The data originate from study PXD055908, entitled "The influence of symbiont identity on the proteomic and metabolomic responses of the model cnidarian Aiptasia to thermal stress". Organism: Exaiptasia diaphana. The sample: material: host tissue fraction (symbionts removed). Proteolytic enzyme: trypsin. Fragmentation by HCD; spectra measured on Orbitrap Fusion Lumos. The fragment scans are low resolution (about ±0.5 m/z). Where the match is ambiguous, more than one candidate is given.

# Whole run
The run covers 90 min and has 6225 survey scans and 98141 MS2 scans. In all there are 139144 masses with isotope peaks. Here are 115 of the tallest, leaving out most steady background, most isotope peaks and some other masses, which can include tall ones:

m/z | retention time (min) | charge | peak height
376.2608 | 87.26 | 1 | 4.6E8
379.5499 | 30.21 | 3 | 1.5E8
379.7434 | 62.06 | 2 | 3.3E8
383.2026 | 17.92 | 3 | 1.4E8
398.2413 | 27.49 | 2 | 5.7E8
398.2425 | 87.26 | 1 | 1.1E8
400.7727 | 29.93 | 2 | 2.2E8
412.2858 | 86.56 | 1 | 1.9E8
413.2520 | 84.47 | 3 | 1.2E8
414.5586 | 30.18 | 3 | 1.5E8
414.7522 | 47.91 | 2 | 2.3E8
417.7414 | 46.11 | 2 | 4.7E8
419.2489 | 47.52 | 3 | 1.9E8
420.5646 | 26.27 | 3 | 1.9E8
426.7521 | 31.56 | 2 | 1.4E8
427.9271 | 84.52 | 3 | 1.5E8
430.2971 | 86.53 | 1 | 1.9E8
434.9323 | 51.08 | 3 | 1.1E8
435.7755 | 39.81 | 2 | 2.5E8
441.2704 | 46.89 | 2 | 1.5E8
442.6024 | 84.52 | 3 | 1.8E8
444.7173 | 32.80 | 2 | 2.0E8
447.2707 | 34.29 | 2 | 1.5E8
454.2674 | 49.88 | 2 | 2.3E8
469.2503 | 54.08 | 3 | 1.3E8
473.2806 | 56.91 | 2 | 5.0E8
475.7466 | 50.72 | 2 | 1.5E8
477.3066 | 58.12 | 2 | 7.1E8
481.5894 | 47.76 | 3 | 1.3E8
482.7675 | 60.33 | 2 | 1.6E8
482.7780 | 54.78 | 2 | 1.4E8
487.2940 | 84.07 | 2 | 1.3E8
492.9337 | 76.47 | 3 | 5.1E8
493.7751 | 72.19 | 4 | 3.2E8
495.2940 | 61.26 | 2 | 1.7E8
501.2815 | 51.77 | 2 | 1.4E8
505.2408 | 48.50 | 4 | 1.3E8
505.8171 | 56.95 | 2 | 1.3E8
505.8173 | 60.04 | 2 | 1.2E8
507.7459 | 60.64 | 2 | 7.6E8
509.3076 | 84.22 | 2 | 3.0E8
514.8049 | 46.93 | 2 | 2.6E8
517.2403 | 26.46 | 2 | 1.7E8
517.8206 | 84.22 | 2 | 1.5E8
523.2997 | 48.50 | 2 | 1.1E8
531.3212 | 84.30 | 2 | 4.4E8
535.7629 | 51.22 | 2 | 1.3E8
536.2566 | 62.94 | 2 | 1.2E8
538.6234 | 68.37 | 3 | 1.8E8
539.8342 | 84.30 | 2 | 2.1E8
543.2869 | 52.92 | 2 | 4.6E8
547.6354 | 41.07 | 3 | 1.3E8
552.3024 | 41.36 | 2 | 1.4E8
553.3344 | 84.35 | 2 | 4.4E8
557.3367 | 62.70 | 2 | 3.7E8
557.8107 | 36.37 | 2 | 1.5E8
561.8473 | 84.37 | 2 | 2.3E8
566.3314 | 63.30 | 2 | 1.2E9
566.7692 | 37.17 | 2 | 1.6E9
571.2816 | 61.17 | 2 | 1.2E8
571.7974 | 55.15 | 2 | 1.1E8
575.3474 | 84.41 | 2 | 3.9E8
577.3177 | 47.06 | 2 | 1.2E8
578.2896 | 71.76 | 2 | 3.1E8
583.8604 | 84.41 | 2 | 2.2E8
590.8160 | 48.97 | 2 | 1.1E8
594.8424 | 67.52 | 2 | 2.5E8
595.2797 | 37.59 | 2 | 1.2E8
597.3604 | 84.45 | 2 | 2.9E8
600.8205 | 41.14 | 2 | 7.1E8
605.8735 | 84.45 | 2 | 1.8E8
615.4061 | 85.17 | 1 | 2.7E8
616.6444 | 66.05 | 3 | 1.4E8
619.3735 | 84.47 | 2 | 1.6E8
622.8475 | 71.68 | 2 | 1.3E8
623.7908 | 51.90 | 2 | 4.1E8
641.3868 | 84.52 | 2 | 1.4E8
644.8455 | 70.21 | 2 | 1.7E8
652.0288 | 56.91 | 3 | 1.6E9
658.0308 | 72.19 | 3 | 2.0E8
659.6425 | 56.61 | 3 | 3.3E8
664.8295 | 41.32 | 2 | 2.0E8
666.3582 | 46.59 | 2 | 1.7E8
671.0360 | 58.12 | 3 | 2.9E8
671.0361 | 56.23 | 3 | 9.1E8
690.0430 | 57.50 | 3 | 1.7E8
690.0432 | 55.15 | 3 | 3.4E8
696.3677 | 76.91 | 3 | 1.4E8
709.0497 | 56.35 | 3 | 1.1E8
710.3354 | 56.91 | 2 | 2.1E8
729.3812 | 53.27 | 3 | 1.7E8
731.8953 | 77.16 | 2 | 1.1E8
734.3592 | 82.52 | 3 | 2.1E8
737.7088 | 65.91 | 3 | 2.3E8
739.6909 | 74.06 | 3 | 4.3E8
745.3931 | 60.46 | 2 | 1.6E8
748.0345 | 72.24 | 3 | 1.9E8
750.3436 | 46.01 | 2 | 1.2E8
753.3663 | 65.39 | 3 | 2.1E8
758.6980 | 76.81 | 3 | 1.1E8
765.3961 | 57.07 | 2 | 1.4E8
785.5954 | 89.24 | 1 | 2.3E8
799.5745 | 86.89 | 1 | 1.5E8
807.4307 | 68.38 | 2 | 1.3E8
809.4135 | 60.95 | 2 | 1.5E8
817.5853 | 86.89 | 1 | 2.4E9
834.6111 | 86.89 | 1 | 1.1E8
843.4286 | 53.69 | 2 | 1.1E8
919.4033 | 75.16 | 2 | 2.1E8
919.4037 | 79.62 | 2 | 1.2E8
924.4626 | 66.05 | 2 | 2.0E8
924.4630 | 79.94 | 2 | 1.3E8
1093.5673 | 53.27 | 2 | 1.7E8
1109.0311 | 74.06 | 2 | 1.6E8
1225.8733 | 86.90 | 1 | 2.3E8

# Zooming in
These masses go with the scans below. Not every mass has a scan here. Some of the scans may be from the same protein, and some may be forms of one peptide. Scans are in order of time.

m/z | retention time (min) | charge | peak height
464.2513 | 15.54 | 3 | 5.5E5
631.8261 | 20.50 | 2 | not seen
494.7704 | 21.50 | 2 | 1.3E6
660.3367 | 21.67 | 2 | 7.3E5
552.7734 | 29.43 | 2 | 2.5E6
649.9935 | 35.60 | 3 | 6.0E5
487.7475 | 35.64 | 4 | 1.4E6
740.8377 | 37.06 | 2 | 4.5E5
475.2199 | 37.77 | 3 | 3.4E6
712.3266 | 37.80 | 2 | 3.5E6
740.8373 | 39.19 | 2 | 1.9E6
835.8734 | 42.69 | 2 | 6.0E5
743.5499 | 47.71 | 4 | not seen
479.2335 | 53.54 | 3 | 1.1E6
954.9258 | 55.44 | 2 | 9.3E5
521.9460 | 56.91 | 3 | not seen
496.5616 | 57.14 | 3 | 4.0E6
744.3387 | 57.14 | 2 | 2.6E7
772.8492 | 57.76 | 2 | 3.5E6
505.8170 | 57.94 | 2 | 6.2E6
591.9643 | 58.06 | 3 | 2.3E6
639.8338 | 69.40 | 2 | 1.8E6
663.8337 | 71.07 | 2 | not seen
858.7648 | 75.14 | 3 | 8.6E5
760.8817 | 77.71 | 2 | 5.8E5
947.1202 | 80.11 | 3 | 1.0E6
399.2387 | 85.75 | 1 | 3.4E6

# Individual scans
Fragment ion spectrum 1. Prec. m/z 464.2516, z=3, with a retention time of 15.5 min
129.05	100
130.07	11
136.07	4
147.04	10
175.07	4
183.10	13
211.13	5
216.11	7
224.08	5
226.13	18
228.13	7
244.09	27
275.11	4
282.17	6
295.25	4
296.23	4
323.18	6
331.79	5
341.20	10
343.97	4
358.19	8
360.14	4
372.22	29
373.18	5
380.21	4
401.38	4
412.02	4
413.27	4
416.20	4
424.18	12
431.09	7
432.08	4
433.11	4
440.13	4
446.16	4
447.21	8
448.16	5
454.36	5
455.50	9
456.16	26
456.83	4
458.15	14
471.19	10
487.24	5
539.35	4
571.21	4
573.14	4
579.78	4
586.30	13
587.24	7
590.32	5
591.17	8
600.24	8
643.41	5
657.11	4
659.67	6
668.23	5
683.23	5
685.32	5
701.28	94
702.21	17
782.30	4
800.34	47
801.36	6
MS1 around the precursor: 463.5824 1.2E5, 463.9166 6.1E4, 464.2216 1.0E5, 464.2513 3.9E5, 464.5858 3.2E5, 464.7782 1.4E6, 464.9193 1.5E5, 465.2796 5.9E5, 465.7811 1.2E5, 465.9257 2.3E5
Candidate sequences: {"SKTNC[Carbamidomethyl]VDTIPKK": "high"}
Identified fragments: y_1-18 129.05, y_6 701.28, y_7 800.34, y_3 372.22, y_6 iso1 702.21, precursor-18^3 458.15, y_5 586.30, y_1 147.04, b_5 591.17, b_4 431.09, y_7 iso1 801.36, y_3 iso1 373.18, b_5-18 573.14, y_2 275.11

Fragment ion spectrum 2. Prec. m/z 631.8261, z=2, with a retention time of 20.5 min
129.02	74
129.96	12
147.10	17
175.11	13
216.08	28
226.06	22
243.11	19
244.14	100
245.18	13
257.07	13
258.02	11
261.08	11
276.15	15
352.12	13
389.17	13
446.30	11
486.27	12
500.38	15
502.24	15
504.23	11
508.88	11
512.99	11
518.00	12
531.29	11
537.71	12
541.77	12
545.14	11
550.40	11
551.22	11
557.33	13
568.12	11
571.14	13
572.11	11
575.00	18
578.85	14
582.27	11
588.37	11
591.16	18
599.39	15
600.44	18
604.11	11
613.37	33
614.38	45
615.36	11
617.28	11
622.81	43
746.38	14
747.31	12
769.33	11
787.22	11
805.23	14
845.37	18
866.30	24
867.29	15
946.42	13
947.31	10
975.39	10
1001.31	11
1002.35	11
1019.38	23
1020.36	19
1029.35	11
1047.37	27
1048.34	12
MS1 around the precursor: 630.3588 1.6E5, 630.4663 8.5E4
Against scan 1, this peptide measures about 128.10 Da lighter. Shared peaks include that scan's b_5 and y_1. Moved by the same mass: that scan's y_3 to 244.14 (y_2 here).
Candidate sequences: {"SKTNC[Carbamidomethyl]VDTIPK": "very high"}
Identified fragments: y_2 244.14, y_1-18 129.02, precursor-18^2 622.81, b_2 216.08, y_9 1047.37, b_9 1019.38, y_2-18 226.06, b_5 591.16, y_1 147.10, b_7 805.23, y_8 946.42, y_9 iso1 1048.34, b_9-18 1001.31, b_7-18 787.22, y_10^2 588.37, y_8 iso1 947.31

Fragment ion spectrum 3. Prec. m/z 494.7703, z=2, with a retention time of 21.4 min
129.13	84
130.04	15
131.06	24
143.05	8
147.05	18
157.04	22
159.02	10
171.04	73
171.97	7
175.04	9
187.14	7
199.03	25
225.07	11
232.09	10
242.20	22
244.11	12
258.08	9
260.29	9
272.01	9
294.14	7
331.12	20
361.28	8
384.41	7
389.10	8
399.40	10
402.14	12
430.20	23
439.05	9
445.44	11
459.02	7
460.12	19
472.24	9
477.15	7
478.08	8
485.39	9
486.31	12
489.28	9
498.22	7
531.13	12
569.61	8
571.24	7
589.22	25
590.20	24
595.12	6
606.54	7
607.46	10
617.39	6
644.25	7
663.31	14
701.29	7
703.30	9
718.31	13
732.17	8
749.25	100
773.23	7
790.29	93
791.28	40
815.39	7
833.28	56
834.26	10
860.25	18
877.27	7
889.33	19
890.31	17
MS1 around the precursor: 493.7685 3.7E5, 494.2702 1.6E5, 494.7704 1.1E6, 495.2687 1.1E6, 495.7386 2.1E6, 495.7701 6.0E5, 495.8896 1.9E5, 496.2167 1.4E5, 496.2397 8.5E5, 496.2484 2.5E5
Candidate sequences: {"VVSNEALEK": "very high"}
Identified fragments: y_7 790.29, y_1-18 129.13, a_2 171.04, y_7 iso1 791.28, b_2 199.03, y_5 589.22, y_8 889.33, y_4 460.12, y_1 147.05, y_8^2 445.44, a_3 or y_2-18 258.08, y_6 703.30, y_3 389.10, y_7-17 773.23, y_5-18 571.24

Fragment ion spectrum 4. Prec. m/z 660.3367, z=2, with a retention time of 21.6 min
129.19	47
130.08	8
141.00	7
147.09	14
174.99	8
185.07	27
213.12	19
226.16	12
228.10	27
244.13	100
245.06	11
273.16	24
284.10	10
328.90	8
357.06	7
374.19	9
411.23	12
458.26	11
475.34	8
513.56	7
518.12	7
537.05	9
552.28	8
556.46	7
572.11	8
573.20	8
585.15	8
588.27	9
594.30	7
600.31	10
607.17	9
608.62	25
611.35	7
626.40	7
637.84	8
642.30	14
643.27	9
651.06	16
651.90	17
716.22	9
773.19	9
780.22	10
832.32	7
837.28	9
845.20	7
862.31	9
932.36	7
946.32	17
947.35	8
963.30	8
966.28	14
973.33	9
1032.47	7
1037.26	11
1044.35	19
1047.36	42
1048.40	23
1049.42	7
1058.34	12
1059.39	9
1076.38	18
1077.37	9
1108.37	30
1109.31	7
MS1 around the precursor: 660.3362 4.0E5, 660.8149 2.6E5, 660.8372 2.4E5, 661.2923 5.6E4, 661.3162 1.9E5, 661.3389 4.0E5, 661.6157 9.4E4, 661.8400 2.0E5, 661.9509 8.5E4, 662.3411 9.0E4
Compared with scan 2, the neutral mass is about 57.02 Da heavier. Shared peaks include that scan's y_1, y_2, y_9 and y_10^2. Shifted by that mass: scan 2's b_2 to 273.16, b_7 to 862.31, b_9 to 1076.38.
Candidate sequences: {"[Carbamidomethyl]-SKTNC[Carbamidomethyl]VDTIPK": "low", "SK[Carbamidomethyl]TNC[Carbamidomethyl]VDTIPK": "very low"}
Too few site-determining ions to place the modification firmly.
Identified fragments for the leading candidate: y_2 244.13, y_1-18 129.19, y_9 1047.36, b_2 273.16, y_9 iso1 1048.40, b_9 1076.38, b_8-17 or y_8 946.32, y_1 147.09, y_2-18 226.16, y_4 458.26, b_9 iso1 1077.37, y_10^2 588.27, b_7 862.31, b_3 374.19, y_5 573.20, b_8 963.30, y_7 832.32, b_7-17 845.20, b_3-17 357.06

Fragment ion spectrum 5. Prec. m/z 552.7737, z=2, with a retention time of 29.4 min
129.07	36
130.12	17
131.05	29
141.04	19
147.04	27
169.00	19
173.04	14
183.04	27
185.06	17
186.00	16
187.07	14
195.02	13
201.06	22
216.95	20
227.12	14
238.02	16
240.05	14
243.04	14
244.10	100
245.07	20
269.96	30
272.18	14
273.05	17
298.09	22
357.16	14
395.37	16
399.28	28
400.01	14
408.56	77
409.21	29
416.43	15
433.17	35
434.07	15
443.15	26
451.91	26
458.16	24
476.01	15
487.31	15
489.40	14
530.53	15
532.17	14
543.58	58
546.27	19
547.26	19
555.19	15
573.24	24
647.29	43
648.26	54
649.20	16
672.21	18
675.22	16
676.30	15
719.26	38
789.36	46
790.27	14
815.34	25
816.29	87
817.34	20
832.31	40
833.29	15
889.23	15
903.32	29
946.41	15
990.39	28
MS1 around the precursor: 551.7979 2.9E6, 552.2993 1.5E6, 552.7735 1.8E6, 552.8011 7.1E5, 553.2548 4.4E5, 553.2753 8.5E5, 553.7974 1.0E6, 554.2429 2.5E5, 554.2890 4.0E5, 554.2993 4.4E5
Against scan 2, this peptide measures about 158.10 Da lighter. Recurring here: scan 2's y_1, y_2 and y_8. Shifted by that mass: that scan's b_5 to 433.17 (b_3 here), b_7 to 647.29 (b_5 here).
Candidate sequences: {"[Carbamidomethyl]-TNC[Carbamidomethyl]VDTIPK": "high"}
Identified fragments: y_2 244.10, precursor-18^2 543.58, b_5 647.29, y_7 832.31, y_1-18 129.07, b_3 433.17, a_1 131.05, y_1 147.04, y_7-17 815.34, y_4 458.16, y_5 573.24, y_6 672.21, b_2 273.05, y_8 946.41, y_7 iso1 833.29, y_2-17 227.12, b_4 532.17, y_3 357.16

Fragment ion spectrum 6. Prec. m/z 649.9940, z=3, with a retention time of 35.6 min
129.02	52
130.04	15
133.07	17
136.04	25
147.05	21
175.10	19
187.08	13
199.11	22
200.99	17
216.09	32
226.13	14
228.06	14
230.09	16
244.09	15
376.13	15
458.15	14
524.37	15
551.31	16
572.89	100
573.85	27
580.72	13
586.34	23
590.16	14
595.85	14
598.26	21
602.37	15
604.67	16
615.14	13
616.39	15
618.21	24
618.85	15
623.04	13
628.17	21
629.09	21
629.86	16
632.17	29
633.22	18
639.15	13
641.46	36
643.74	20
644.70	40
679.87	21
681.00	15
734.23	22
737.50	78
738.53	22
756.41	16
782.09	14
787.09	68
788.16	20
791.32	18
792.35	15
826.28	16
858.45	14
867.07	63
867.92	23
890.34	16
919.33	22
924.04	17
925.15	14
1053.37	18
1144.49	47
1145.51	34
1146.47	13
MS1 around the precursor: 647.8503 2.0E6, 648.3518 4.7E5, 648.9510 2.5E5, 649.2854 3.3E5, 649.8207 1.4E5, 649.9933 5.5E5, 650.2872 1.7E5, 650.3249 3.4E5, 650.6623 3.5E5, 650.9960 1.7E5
Candidate sequences: {"TNC[Carbamidomethyl]VDTIPKKDC[Carbamidomethyl]EVLR": "very high"}
Identified fragments: y_9^2 572.89, y_12^2 737.50, y_13^2 787.09, y_14^2 867.07, y_9 1144.49, y_9 iso1 1145.51, b_2 216.09, y_7 919.33, y_11^2 679.87, y_1 175.10, y_6 791.32, y_15^2 924.04, y_15^3 616.39, b_3 376.13, y_8^2 524.37, b_5 590.16, b_4-17 458.15

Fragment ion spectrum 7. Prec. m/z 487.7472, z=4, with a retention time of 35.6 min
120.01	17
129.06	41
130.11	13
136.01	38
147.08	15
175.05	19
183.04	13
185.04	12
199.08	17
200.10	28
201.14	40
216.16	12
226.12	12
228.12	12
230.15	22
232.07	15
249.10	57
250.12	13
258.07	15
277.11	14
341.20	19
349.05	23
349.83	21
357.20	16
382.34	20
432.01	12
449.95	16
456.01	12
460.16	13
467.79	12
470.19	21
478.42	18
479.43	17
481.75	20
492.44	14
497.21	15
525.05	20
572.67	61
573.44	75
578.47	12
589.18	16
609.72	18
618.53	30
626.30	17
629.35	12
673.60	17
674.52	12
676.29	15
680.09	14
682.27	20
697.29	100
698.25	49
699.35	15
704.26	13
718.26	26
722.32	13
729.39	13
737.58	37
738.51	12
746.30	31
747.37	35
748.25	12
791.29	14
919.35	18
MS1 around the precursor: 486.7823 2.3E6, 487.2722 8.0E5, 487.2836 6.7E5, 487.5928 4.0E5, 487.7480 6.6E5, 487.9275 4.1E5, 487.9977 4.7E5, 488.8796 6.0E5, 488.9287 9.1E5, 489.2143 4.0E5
Same neutral mass as scan 6, at another charge and at about the same time. Recurring here: that scan's b_2, y_1, y_6, y_7, y_9^2, y_11^2 and y_12^2.
Candidate sequences: {"TNC[Carbamidomethyl]VDTIPKKDC[Carbamidomethyl]EVLR": "very high"}
Identified fragments: y_9^2 572.67, y_12^2 737.58, y_1 175.05, y_7 919.35, b_2-17 199.08, y_5 676.29, y_6 791.29, y_11^2 680.09, y_10^2 629.35, b_2 216.16

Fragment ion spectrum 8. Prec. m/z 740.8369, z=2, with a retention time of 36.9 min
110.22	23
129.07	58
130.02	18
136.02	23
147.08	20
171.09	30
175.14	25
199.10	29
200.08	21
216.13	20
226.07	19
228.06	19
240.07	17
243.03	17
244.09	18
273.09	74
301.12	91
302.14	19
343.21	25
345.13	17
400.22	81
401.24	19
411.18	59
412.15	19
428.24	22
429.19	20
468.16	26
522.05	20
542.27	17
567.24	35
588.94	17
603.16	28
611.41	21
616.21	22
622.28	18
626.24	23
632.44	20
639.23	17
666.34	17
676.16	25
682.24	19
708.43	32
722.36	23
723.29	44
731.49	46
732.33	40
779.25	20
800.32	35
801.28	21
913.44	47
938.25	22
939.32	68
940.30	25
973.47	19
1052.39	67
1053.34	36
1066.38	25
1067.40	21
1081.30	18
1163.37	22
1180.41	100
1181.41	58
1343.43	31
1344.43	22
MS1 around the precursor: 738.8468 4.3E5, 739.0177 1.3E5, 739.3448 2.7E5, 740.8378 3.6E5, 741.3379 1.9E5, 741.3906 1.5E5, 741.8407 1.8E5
Candidate sequences: no peptide assigned

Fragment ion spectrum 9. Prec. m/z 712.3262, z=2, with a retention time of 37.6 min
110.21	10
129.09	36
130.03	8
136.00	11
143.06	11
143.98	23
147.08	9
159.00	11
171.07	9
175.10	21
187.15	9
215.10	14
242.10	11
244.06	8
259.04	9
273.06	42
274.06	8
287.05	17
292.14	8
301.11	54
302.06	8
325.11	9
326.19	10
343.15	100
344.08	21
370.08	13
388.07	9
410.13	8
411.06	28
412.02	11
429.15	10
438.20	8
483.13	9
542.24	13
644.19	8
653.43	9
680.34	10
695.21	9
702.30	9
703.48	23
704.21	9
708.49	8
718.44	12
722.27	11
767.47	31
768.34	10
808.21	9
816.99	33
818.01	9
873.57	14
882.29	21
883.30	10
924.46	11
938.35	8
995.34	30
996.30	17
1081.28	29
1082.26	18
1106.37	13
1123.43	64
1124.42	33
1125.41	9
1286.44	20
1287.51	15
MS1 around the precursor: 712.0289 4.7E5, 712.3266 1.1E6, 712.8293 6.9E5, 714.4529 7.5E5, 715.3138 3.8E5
Candidate sequences: {"HYQLC[Carbamidomethyl]YTDPAR": "very high"}
Identified fragments: y_3 343.15, y_9 1123.43, b_2 301.11, a_2 273.06, y_9 iso1 1124.42, y_8 995.34, b_8 1081.28, b_3-18 411.06, precursor-18^2 703.48, y_1 175.10, y_7 882.29, y_10 1286.44, b_8 iso1 1082.26, y_8 iso1 996.30, y_10 iso1 1287.51, b_4 542.24, y_9-17 1106.37, imm Y 136.00, y_6 722.27, y_7 iso1 883.30, b_3 429.15, y_3-17 326.19, b_5 702.30, y_3-18 325.11, a_7 938.35

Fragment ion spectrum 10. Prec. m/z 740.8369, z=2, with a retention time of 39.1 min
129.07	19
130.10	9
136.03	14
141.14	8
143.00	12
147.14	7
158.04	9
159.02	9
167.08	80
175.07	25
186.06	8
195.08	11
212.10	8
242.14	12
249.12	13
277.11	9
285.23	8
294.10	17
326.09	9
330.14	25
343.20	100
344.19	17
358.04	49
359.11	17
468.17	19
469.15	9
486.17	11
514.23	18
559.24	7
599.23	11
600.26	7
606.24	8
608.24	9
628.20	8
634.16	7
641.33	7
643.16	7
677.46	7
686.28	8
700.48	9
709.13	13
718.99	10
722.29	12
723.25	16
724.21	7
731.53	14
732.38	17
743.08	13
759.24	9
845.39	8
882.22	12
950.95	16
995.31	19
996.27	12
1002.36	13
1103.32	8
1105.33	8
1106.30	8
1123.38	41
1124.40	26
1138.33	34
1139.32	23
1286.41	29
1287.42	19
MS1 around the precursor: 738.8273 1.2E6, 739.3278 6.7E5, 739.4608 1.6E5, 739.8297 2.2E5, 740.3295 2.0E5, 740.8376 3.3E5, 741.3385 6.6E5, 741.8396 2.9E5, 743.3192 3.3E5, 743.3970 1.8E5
Compared with scan 9, this peptide measures about 57.02 Da heavier. Recurring here: scan 9's y_1, y_3, y_6, y_7, y_8, y_9 and y_10. Shifted by that mass: scan 9's b_2 to 358.04, b_3 to 486.17, b_4 to 599.23, b_5 to 759.24, b_8 to 1138.33.
Candidate sequences: {"H[Carbamidomethyl]YQLC[Carbamidomethyl]YTDPAR": "moderate", "[Carbamidomethyl]-HYQLC[Carbamidomethyl]YTDPAR": "very low"}
Too few site-determining ions to place the modification firmly.
Identified fragments for the leading candidate: y_3 343.20, a_1 167.08, b_2 358.04, y_9 1123.38, b_8 1138.33, y_10 1286.41, y_9 iso1 1124.40, y_1 175.07, a_2 330.14, b_8 iso1 1139.32, b_3-18 468.17, y_8 995.31, y_10 iso1 1287.42, b_2 iso1 359.11, imm Y 136.03, precursor-18^2 731.53, y_7 882.22, y_6 722.29, y_8 iso1 996.27, b_3 486.17, b_4 599.23, b_5 759.24, y_1-17 158.04, y_3-17 326.09, y_5 559.24

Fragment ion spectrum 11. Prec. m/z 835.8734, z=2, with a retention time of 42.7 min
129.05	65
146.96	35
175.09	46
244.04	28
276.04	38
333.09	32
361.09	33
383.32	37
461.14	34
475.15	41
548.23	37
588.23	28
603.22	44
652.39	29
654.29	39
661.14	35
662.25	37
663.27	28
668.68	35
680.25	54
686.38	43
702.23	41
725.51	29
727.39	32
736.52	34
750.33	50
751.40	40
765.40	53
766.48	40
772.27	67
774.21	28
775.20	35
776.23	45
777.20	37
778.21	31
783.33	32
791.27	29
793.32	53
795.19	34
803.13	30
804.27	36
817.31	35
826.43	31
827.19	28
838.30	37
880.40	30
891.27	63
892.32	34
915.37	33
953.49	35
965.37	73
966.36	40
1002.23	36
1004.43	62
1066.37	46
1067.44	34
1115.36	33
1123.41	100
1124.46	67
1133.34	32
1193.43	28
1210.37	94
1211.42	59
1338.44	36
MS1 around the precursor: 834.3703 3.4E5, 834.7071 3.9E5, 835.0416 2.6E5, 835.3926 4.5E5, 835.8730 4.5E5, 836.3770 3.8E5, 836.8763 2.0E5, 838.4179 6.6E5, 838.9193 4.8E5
Candidate sequences: {"NAM[Oxidation]QSGTQSFQNWR": "very high"}
Identified fragments: y_9 1123.41, y_10 1210.37, y_7 965.37, y_9 iso1 1124.46, y_10 iso1 1211.42, y_5 750.33, y_1 175.09, y_8 1066.37, y_4 603.22, y_3 475.15, y_7 iso1 966.36, b_5 548.23, y_11 1338.44, y_8 iso1 1067.44, b_4 461.14, y_2 361.09, b_3 333.09, y_10-17 1193.43, b_6-17 588.23

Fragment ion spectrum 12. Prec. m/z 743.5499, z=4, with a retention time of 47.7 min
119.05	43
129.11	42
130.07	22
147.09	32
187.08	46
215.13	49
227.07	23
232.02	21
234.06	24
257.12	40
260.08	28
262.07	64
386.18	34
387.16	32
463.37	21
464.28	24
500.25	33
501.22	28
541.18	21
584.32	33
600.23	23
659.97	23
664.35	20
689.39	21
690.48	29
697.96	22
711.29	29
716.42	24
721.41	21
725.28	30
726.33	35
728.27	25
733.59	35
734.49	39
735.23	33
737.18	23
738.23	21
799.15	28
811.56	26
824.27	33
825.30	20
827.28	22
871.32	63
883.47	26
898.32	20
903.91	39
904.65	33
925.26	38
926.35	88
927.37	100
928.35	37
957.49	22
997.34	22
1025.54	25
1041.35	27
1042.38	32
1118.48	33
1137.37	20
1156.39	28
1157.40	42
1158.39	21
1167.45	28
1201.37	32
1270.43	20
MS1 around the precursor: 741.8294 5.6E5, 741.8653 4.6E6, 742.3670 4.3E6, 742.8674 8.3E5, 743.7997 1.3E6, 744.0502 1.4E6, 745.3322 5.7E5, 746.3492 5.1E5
Candidate sequences: {"TC[Carbamidomethyl]VDTC[Carbamidomethyl]GEGC[Carbamidomethyl]KDHFGEFM[Oxidation]C[Carbamidomethyl]STSEIK": "high"}
Identified fragments: b_16^2 927.37, b_2 262.07, y_22^3 871.32, y_1-18 129.11, y_12^2 726.33, y_7 824.27, y_9 1118.48, y_1 147.09, y_20^3 or b_20^3 799.15, y_2 260.08, a_2 234.06, b_6 737.18, y_24^3 957.49, y_7 iso1 825.30, y_6 664.35

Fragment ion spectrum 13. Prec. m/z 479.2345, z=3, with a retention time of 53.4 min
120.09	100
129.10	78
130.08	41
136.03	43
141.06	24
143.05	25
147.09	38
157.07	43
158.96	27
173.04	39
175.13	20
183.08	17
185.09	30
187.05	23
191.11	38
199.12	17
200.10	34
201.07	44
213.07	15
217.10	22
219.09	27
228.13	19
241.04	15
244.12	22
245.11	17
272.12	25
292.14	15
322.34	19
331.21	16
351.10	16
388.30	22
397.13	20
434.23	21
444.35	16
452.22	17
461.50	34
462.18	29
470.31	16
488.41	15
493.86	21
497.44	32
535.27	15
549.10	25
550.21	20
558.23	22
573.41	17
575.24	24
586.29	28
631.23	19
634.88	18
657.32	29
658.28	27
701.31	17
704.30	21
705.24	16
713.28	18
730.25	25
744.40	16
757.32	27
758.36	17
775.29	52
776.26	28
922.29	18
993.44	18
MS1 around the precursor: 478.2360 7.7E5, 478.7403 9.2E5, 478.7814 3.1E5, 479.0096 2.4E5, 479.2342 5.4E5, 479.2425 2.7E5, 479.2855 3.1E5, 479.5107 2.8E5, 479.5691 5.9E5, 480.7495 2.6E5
Candidate sequences: {"EEAIAFAESHGFK": "very high"}
Identified fragments: imm F 120.09, y_1-18 129.10, y_7 775.29, y_1 147.09, y_8^2 461.50, y_9^2 497.44, y_7 iso1 776.26, y_5 575.24, y_5-17 558.23, y_7^2 388.30, y_6 704.30, b_6-18^2 322.34, y_9 993.44, y_8 922.29, b_6^2 331.21, y_3 351.10, y_4-18 470.31, b_2-18 241.04, y_4 or y_9-18^2 488.41

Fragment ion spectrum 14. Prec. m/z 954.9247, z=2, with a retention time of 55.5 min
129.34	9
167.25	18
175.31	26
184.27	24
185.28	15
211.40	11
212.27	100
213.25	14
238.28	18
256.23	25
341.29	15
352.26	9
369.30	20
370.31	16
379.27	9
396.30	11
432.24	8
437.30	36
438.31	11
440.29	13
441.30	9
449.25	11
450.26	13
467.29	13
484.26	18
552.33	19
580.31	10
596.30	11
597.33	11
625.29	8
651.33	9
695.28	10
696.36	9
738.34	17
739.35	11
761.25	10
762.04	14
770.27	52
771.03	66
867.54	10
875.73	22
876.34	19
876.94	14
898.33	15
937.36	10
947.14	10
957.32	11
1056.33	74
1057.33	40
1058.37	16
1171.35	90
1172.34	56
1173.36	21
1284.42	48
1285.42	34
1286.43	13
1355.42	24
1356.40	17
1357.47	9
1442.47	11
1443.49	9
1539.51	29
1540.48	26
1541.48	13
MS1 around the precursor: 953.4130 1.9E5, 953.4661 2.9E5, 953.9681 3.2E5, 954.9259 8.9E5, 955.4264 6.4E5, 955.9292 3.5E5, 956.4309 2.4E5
Candidate sequences: {"ASPNPSAIDTGC[Carbamidomethyl]SVDFDR": "very high"}
Identified fragments: y_10 1171.35, y_9 1056.33, y_10 iso1 1172.34, y_14^2 770.27, y_11 1284.42, y_9 iso1 1057.33, y_3 437.30, y_11 iso1 1285.42, y_14 1539.51, y_14 iso1 1540.48, b_3 256.23, y_12 1355.42, y_16^2 875.73, y_4 552.33, b_8 or y_6 738.34, y_12 iso1 1356.40, y_7 898.33, b_5 467.29, b_5-17 450.26, y_13 1442.47, y_3 iso1 438.31, a_7 597.33, b_5-18 449.25, b_10-17 or y_8-18 937.36, y_5 651.33, y_13 iso1 1443.49, b_4-18 352.26, b_7 625.29

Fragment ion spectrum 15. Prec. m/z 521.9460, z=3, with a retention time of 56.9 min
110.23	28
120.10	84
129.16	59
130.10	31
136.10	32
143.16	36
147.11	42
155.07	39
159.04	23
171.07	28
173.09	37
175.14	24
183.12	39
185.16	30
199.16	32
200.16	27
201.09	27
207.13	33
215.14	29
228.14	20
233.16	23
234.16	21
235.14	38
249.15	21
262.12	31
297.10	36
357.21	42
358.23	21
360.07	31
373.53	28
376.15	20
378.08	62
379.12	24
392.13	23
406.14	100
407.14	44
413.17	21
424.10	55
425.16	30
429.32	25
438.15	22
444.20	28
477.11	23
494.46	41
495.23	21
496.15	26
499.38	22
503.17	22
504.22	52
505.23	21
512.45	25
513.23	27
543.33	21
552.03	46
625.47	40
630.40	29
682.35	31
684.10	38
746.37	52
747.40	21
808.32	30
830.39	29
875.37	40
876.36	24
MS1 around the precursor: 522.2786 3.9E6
Candidate sequences: {"EANFNLEGGKFPIK": "very high"}
Identified fragments: imm F 120.10, y_7 746.37, y_4 504.22, y_10^2 552.03, y_1 147.11, y_3 357.21, b_8 or y_8 875.37, y_11^2 625.47, a_2 173.09, b_3-18 297.10, y_12^2 682.35, y_7^2 373.53, b_4-18 444.20, b_2 201.09, b_8-18^2 or y_8-18^2 429.32, y_8^2 or b_8^2 438.15, y_7 iso1 747.40, y_4 iso1 505.23

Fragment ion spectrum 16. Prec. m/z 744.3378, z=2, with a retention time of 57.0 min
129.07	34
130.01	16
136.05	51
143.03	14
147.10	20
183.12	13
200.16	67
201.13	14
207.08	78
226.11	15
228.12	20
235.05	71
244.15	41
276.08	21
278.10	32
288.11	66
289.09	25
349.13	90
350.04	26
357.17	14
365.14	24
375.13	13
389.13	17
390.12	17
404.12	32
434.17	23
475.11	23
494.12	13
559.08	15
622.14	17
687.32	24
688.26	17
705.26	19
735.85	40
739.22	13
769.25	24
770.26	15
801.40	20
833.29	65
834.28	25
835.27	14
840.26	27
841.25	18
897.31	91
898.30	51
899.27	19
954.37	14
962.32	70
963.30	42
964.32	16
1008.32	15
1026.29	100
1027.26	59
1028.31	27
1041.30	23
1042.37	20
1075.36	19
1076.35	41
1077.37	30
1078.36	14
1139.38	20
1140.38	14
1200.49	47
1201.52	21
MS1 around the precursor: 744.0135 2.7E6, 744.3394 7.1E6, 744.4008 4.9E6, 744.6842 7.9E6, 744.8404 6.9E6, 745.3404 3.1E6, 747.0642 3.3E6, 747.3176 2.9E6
Candidate sequences: {"AYNIEGAFM[Oxidation]AC[Carbamidomethyl]PK": "very high"}
Identified fragments: y_9 1026.29, y_8 897.31, b_3 349.13, a_2 207.08, b_2 235.05, y_9 iso1 1027.26, imm Y 136.05, y_8 iso1 898.30, y_2 244.15, y_1-18 129.07, y_3 404.12, y_7 840.26, b_3 iso1 350.04, y_6 769.25, a_4 434.17, y_4 475.11, y_1 147.10, y_10 1139.38, y_7 iso1 841.25, y_5 622.14, y_6 iso1 770.26, y_9-18 1008.32, y_2-18 226.11, y_10 iso1 1140.38

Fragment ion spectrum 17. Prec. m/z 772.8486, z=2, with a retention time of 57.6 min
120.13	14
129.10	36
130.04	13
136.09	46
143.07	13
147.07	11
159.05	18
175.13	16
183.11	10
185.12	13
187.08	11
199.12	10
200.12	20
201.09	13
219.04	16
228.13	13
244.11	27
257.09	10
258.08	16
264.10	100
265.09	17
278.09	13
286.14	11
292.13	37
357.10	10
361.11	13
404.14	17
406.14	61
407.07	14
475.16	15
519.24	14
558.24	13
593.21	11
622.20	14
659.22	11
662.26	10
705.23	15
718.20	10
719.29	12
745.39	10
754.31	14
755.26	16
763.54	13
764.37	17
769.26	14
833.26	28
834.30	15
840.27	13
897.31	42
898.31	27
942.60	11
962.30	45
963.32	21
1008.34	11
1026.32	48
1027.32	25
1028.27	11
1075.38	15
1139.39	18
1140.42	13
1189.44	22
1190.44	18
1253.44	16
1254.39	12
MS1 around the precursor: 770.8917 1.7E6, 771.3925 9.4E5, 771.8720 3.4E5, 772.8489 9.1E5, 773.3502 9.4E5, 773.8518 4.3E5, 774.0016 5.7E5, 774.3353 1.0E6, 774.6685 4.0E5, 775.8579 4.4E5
Compared with scan 16, this peptide measures about 57.02 Da heavier. Recurring here: that scan's y_3, y_4, y_5, y_6, y_7, y_8, y_9 and y_10. Moved by the same mass: scan 16's b_2 to 292.13, b_3 to 406.14.
Candidate sequences: {"[Carbamidomethyl]-AYNIEGAFM[Oxidation]AC[Carbamidomethyl]PK": "moderate"}
Identified fragments: a_2 264.10, b_3 406.14, y_9 1026.32, imm Y 136.09, y_8 897.31, b_2 292.13, b_1 or y_1-18 129.10, y_2 244.11, y_8 iso1 898.31, y_9 iso1 1027.32, y_10 1139.39, y_3 404.14, y_11 1253.44, b_6 705.23, y_4 475.16, y_6 769.26, imm F 120.13, y_5 622.20, b_3 iso1 407.07, b_4 519.24, y_10 iso1 1140.42, y_7 840.27, y_11 iso1 1254.39, y_9-18 1008.34, y_1 147.07

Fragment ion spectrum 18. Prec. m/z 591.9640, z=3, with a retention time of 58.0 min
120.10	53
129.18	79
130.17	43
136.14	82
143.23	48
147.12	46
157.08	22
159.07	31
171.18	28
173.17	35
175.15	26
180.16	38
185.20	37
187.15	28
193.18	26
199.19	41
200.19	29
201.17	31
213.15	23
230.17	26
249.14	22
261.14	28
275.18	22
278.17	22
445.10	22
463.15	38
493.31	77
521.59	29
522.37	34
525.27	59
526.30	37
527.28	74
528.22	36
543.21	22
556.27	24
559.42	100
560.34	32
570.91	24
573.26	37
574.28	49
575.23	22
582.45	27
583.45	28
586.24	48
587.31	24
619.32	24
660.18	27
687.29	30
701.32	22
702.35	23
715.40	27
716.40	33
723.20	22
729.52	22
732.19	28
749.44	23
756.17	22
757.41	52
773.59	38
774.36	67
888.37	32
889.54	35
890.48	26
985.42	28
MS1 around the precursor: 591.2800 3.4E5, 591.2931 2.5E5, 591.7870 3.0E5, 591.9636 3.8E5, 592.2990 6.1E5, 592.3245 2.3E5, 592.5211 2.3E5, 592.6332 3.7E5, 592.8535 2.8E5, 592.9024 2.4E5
Candidate sequences: {"LM[Oxidation]FEGEYNSLDAIKK": "very high"}
Identified fragments: imm Y 136.14, y_7 774.36, imm F 120.10, y_13^2 757.41, y_5 574.28, precursor-18^3 586.24, y_1 147.12, y_8 888.37, y_6 687.29, b_2 261.14, y_4^2 230.17, y_5-18 556.27, y_11^2 619.32, y_8^2 445.10, y_5 iso1 575.23, b_6 723.20, y_2 275.18

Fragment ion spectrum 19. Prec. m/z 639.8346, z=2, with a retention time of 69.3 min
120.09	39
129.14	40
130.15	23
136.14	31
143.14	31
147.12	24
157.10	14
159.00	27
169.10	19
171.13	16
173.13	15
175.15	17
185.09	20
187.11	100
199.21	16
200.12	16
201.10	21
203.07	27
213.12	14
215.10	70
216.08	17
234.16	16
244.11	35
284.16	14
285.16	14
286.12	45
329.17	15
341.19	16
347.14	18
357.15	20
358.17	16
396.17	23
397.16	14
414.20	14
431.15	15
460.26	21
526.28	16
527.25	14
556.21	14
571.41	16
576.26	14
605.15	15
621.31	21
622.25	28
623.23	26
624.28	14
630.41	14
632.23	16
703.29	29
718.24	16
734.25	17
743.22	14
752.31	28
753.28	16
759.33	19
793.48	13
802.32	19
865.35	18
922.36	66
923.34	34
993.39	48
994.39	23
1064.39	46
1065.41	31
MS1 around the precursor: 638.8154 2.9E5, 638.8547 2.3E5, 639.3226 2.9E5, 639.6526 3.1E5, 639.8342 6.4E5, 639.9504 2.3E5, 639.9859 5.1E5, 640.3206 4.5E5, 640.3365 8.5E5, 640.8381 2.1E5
Candidate sequences: {"DVAAGLEYLEAK": "very high"}
Identified fragments: a_2 187.11, b_2 215.10, y_8 922.36, y_9 993.39, y_10 1064.39, b_3 286.12, y_1-18 129.14, y_8 iso1 923.34, imm Y 136.14, y_10 iso1 1065.41, y_6 752.31, y_1 147.12, y_9 iso1 994.39, b_5-18 396.17, y_4 460.26, y_2-17 201.10, b_4 357.15, y_7 865.35, y_3 347.14, y_2-18 200.12, y_6 iso1 753.28, a_4 or y_3-18 329.17, b_5 414.20

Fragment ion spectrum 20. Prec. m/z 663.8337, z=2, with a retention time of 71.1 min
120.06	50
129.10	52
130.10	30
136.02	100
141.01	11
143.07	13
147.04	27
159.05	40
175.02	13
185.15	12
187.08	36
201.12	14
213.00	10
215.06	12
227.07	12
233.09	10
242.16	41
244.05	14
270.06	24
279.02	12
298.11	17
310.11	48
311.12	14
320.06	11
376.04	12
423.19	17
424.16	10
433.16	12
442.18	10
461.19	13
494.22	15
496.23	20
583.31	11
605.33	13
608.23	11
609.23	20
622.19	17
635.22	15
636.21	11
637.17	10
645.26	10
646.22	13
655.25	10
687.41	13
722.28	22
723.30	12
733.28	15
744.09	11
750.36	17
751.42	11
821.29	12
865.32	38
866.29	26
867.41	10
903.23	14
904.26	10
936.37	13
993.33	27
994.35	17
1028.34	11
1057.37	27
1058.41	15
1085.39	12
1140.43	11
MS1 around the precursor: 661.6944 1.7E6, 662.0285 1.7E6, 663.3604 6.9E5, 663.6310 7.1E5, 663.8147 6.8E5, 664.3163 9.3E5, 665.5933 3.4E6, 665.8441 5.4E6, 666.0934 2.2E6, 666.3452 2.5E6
Candidate sequences: {"GEFGDVLLGEYK": "very high"}
Identified fragments: imm Y 136.02, y_1-18 129.10, imm F 120.06, y_2 310.11, a_2 159.05, b_2 187.08, y_9 993.33, y_1 147.04, y_6 722.28, y_4 496.23, y_5 609.23, y_9 iso1 994.35, y_11^2 635.22, b_6 605.33, y_8 936.37, y_7 821.29, y_6 iso1 723.30, y_10 1140.43

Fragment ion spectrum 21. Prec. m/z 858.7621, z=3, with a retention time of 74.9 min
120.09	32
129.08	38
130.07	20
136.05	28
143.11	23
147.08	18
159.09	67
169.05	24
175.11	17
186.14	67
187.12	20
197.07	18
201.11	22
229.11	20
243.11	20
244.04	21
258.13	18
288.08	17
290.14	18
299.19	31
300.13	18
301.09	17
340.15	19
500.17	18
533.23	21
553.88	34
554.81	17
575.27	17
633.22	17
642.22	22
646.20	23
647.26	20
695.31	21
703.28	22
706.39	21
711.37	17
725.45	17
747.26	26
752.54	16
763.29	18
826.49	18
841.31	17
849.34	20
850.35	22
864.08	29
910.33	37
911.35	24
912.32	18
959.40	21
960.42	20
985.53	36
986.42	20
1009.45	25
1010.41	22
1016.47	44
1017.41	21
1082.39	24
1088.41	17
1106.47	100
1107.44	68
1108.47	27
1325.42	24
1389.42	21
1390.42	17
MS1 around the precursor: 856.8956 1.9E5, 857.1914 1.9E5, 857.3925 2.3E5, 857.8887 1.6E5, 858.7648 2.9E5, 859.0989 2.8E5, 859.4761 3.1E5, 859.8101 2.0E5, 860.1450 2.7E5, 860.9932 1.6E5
Candidate sequences: {"TGDPNKPDSLGVTWPVYTLEEQK": "very high"}
Identified fragments: y_9 1106.47, y_9 iso1 1107.44, b_4^2 186.14, y_1-18 129.08, y_7 910.33, y_9^2 553.88, imm Y 136.05, y_6 747.26, y_8 1009.45, b_11 1082.39, y_7 iso1 911.35, y_5 646.20, b_13^2 642.22, y_4 533.23, y_1 147.08, y_9-18 1088.41, b_13-17^2 or b_13-18^2 633.22

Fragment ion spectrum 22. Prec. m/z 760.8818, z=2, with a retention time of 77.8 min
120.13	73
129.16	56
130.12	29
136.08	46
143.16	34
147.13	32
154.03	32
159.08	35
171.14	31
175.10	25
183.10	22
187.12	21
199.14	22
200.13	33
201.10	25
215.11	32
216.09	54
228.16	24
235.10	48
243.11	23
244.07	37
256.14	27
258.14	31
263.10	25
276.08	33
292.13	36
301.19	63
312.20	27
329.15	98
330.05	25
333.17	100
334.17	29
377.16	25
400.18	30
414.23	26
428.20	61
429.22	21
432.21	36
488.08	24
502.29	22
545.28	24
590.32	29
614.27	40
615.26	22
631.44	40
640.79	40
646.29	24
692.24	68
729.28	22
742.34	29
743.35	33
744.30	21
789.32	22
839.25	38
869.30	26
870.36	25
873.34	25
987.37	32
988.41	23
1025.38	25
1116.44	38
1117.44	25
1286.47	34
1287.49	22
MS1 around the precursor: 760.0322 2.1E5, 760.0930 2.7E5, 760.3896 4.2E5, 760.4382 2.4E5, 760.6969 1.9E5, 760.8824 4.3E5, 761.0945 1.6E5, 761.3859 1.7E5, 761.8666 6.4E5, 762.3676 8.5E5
Candidate sequences: {"SM[Oxidation]GLENIEELIEK": "very high"}
Identified fragments: y_1-18 129.16, b_2 235.10, y_5 631.44, y_9 1116.44, b_3 292.13, y_11 1286.47, y_2 276.08, b_7-18 or y_6-17 743.35, y_1 147.13, y_8 987.37, y_6-18 742.34, a_4 377.16, y_7 or b_8-17 873.34, y_9 iso1 1117.44, y_8 iso1 988.41, y_11 iso1 1287.49, y_4 502.29

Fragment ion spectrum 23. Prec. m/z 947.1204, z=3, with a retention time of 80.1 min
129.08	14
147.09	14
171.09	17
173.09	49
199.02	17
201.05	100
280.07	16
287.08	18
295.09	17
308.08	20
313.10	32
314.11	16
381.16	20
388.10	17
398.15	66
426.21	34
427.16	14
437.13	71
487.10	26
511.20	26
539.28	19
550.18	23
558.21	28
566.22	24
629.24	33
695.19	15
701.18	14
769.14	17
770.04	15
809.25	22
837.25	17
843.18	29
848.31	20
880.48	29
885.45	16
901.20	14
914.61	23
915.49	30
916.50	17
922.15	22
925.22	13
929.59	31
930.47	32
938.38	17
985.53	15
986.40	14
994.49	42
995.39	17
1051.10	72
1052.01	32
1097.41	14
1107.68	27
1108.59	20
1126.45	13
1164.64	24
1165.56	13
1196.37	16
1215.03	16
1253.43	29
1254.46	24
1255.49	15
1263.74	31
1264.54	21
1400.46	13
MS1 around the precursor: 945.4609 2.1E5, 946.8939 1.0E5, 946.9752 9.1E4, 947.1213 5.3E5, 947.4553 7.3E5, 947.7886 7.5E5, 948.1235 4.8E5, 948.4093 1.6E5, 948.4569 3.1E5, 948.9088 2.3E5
Candidate sequences: {"AELPTNLLEYTGHFGGGC[Carbamidomethyl]INEGQSFK": "very high"}
Identified fragments: b_2 201.05, y_19^2 1051.10, a_2 173.09, y_18^2 994.49, y_17^2 929.59, y_23^2 1263.74, y_12 1253.43, y_24^3 880.48, y_20^2 1107.68, y_21^2 1164.64, y_12 iso1 1254.46, y_5 566.22, y_7 809.25, y_3 381.16, y_16^2 848.31, y_14^2 769.14, y_22^2 1215.03, y_11 1196.37, y_6 695.19, y_18-18^2 985.53, y_1-18 129.08, y_1 147.09, y_19^3 or y_13^2 701.18, y_13 1400.46, b_10-18 1126.45

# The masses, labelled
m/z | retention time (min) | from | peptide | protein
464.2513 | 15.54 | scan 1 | SKTNC[Carbamidomethyl]VDTIPKK | Uncharacterized protein (A0A913WSA1)
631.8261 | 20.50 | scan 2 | SKTNC[Carbamidomethyl]VDTIPK | Uncharacterized protein (A0A913WSA1)
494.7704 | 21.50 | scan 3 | VVSNEALEK | protein-ribulosamine 3-kinase (A0A913XD94)
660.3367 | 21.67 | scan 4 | [Carbamidomethyl]-SKTNC[Carbamidomethyl]VDTIPK (uncertain) | Uncharacterized protein (A0A913WSA1), if the peptide is right
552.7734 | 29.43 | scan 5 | [Carbamidomethyl]-TNC[Carbamidomethyl]VDTIPK | Uncharacterized protein (A0A913WSA1)
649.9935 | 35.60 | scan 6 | TNC[Carbamidomethyl]VDTIPKKDC[Carbamidomethyl]EVLR | Uncharacterized protein (A0A913WSA1)
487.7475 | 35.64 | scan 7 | TNC[Carbamidomethyl]VDTIPKKDC[Carbamidomethyl]EVLR | Uncharacterized protein (A0A913WSA1)
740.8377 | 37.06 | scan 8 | unknown | -
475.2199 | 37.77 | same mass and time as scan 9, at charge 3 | HYQLC[Carbamidomethyl]YTDPAR | Uncharacterized protein (A0A913WSA1)
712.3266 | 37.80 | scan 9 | HYQLC[Carbamidomethyl]YTDPAR | Uncharacterized protein (A0A913WSA1)
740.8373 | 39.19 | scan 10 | H[Carbamidomethyl]YQLC[Carbamidomethyl]YTDPAR (site uncertain) | Uncharacterized protein (A0A913WSA1)
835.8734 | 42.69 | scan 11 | NAM[Oxidation]QSGTQSFQNWR | NADH dehydrogenase [ubiquinone] iron-sulfur protein 4, mitochondrial (A0A913XIC6)
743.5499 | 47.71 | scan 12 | TC[Carbamidomethyl]VDTC[Carbamidomethyl]GEGC[Carbamidomethyl]KDHFGEFM[Oxidation]C[Carbamidomethyl]STSEIK | Uncharacterized protein (A0A913WSA1)
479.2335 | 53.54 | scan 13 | EEAIAFAESHGFK | NADH dehydrogenase [ubiquinone] iron-sulfur protein 4, mitochondrial (A0A913XIC6)
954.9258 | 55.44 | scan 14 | ASPNPSAIDTGC[Carbamidomethyl]SVDFDR | Uncharacterized protein (A0A913XWB3)
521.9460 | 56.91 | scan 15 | EANFNLEGGKFPIK | Tyrosine-protein kinase (A0A913X4K4)
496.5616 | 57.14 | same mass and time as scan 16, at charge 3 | AYNIEGAFM[Oxidation]AC[Carbamidomethyl]PK | Uncharacterized protein (A0A913WSA1)
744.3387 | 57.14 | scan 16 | AYNIEGAFM[Oxidation]AC[Carbamidomethyl]PK | Uncharacterized protein (A0A913WSA1)
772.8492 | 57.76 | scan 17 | [Carbamidomethyl]-AYNIEGAFM[Oxidation]AC[Carbamidomethyl]PK (uncertain) | Uncharacterized protein (A0A913WSA1), if the peptide is right
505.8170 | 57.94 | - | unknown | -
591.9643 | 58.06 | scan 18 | LM[Oxidation]FEGEYNSLDAIKK | protein-ribulosamine 3-kinase (A0A913XD94)
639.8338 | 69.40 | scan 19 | DVAAGLEYLEAK | Tyrosine-protein kinase (A0A913X4K4)
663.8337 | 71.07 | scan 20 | GEFGDVLLGEYK | Tyrosine-protein kinase (A0A913X4K4)
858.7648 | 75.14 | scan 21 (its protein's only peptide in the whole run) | TGDPNKPDSLGVTWPVYTLEEQK | Carboxylesterase type B domain-containing protein (A0A913XLI5) (rests on one peptide)
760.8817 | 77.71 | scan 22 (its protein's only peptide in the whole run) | SM[Oxidation]GLENIEELIEK | Glycine cleavage system P-protein N-terminal domain-containing protein (A0A913X937) (rests on one peptide)
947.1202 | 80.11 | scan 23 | AELPTNLLEYTGHFGGGC[Carbamidomethyl]INEGQSFK | protein-ribulosamine 3-kinase (A0A913XD94)
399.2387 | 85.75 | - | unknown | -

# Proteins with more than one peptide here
- Scans 1, 2, 5, 6, 7, 9, 10, 12 and 16: 7 peptides of Uncharacterized protein (A0A913WSA1). These scans cover residues 28-56, 62-86 and 95-107 of its 114 residues. Scans 4 and 17 may belong here too.
- Scans 3, 18 and 23: 3 peptides of protein-ribulosamine 3-kinase (A0A913XD94). These scans cover residues 4-12, 16-41 and 59-73 of its 309 residues.
- Scans 11 and 13: 2 peptides of NADH dehydrogenase [ubiquinone] iron-sulfur protein 4, mitochondrial (A0A913XIC6). These scans cover residues 79-92 and 126-138 of its 169 residues.
- Scans 15, 19 and 20: 3 peptides of Tyrosine-protein kinase (A0A913X4K4). These scans cover residues 205-216, 274-285 and 315-328 of its 425 residues.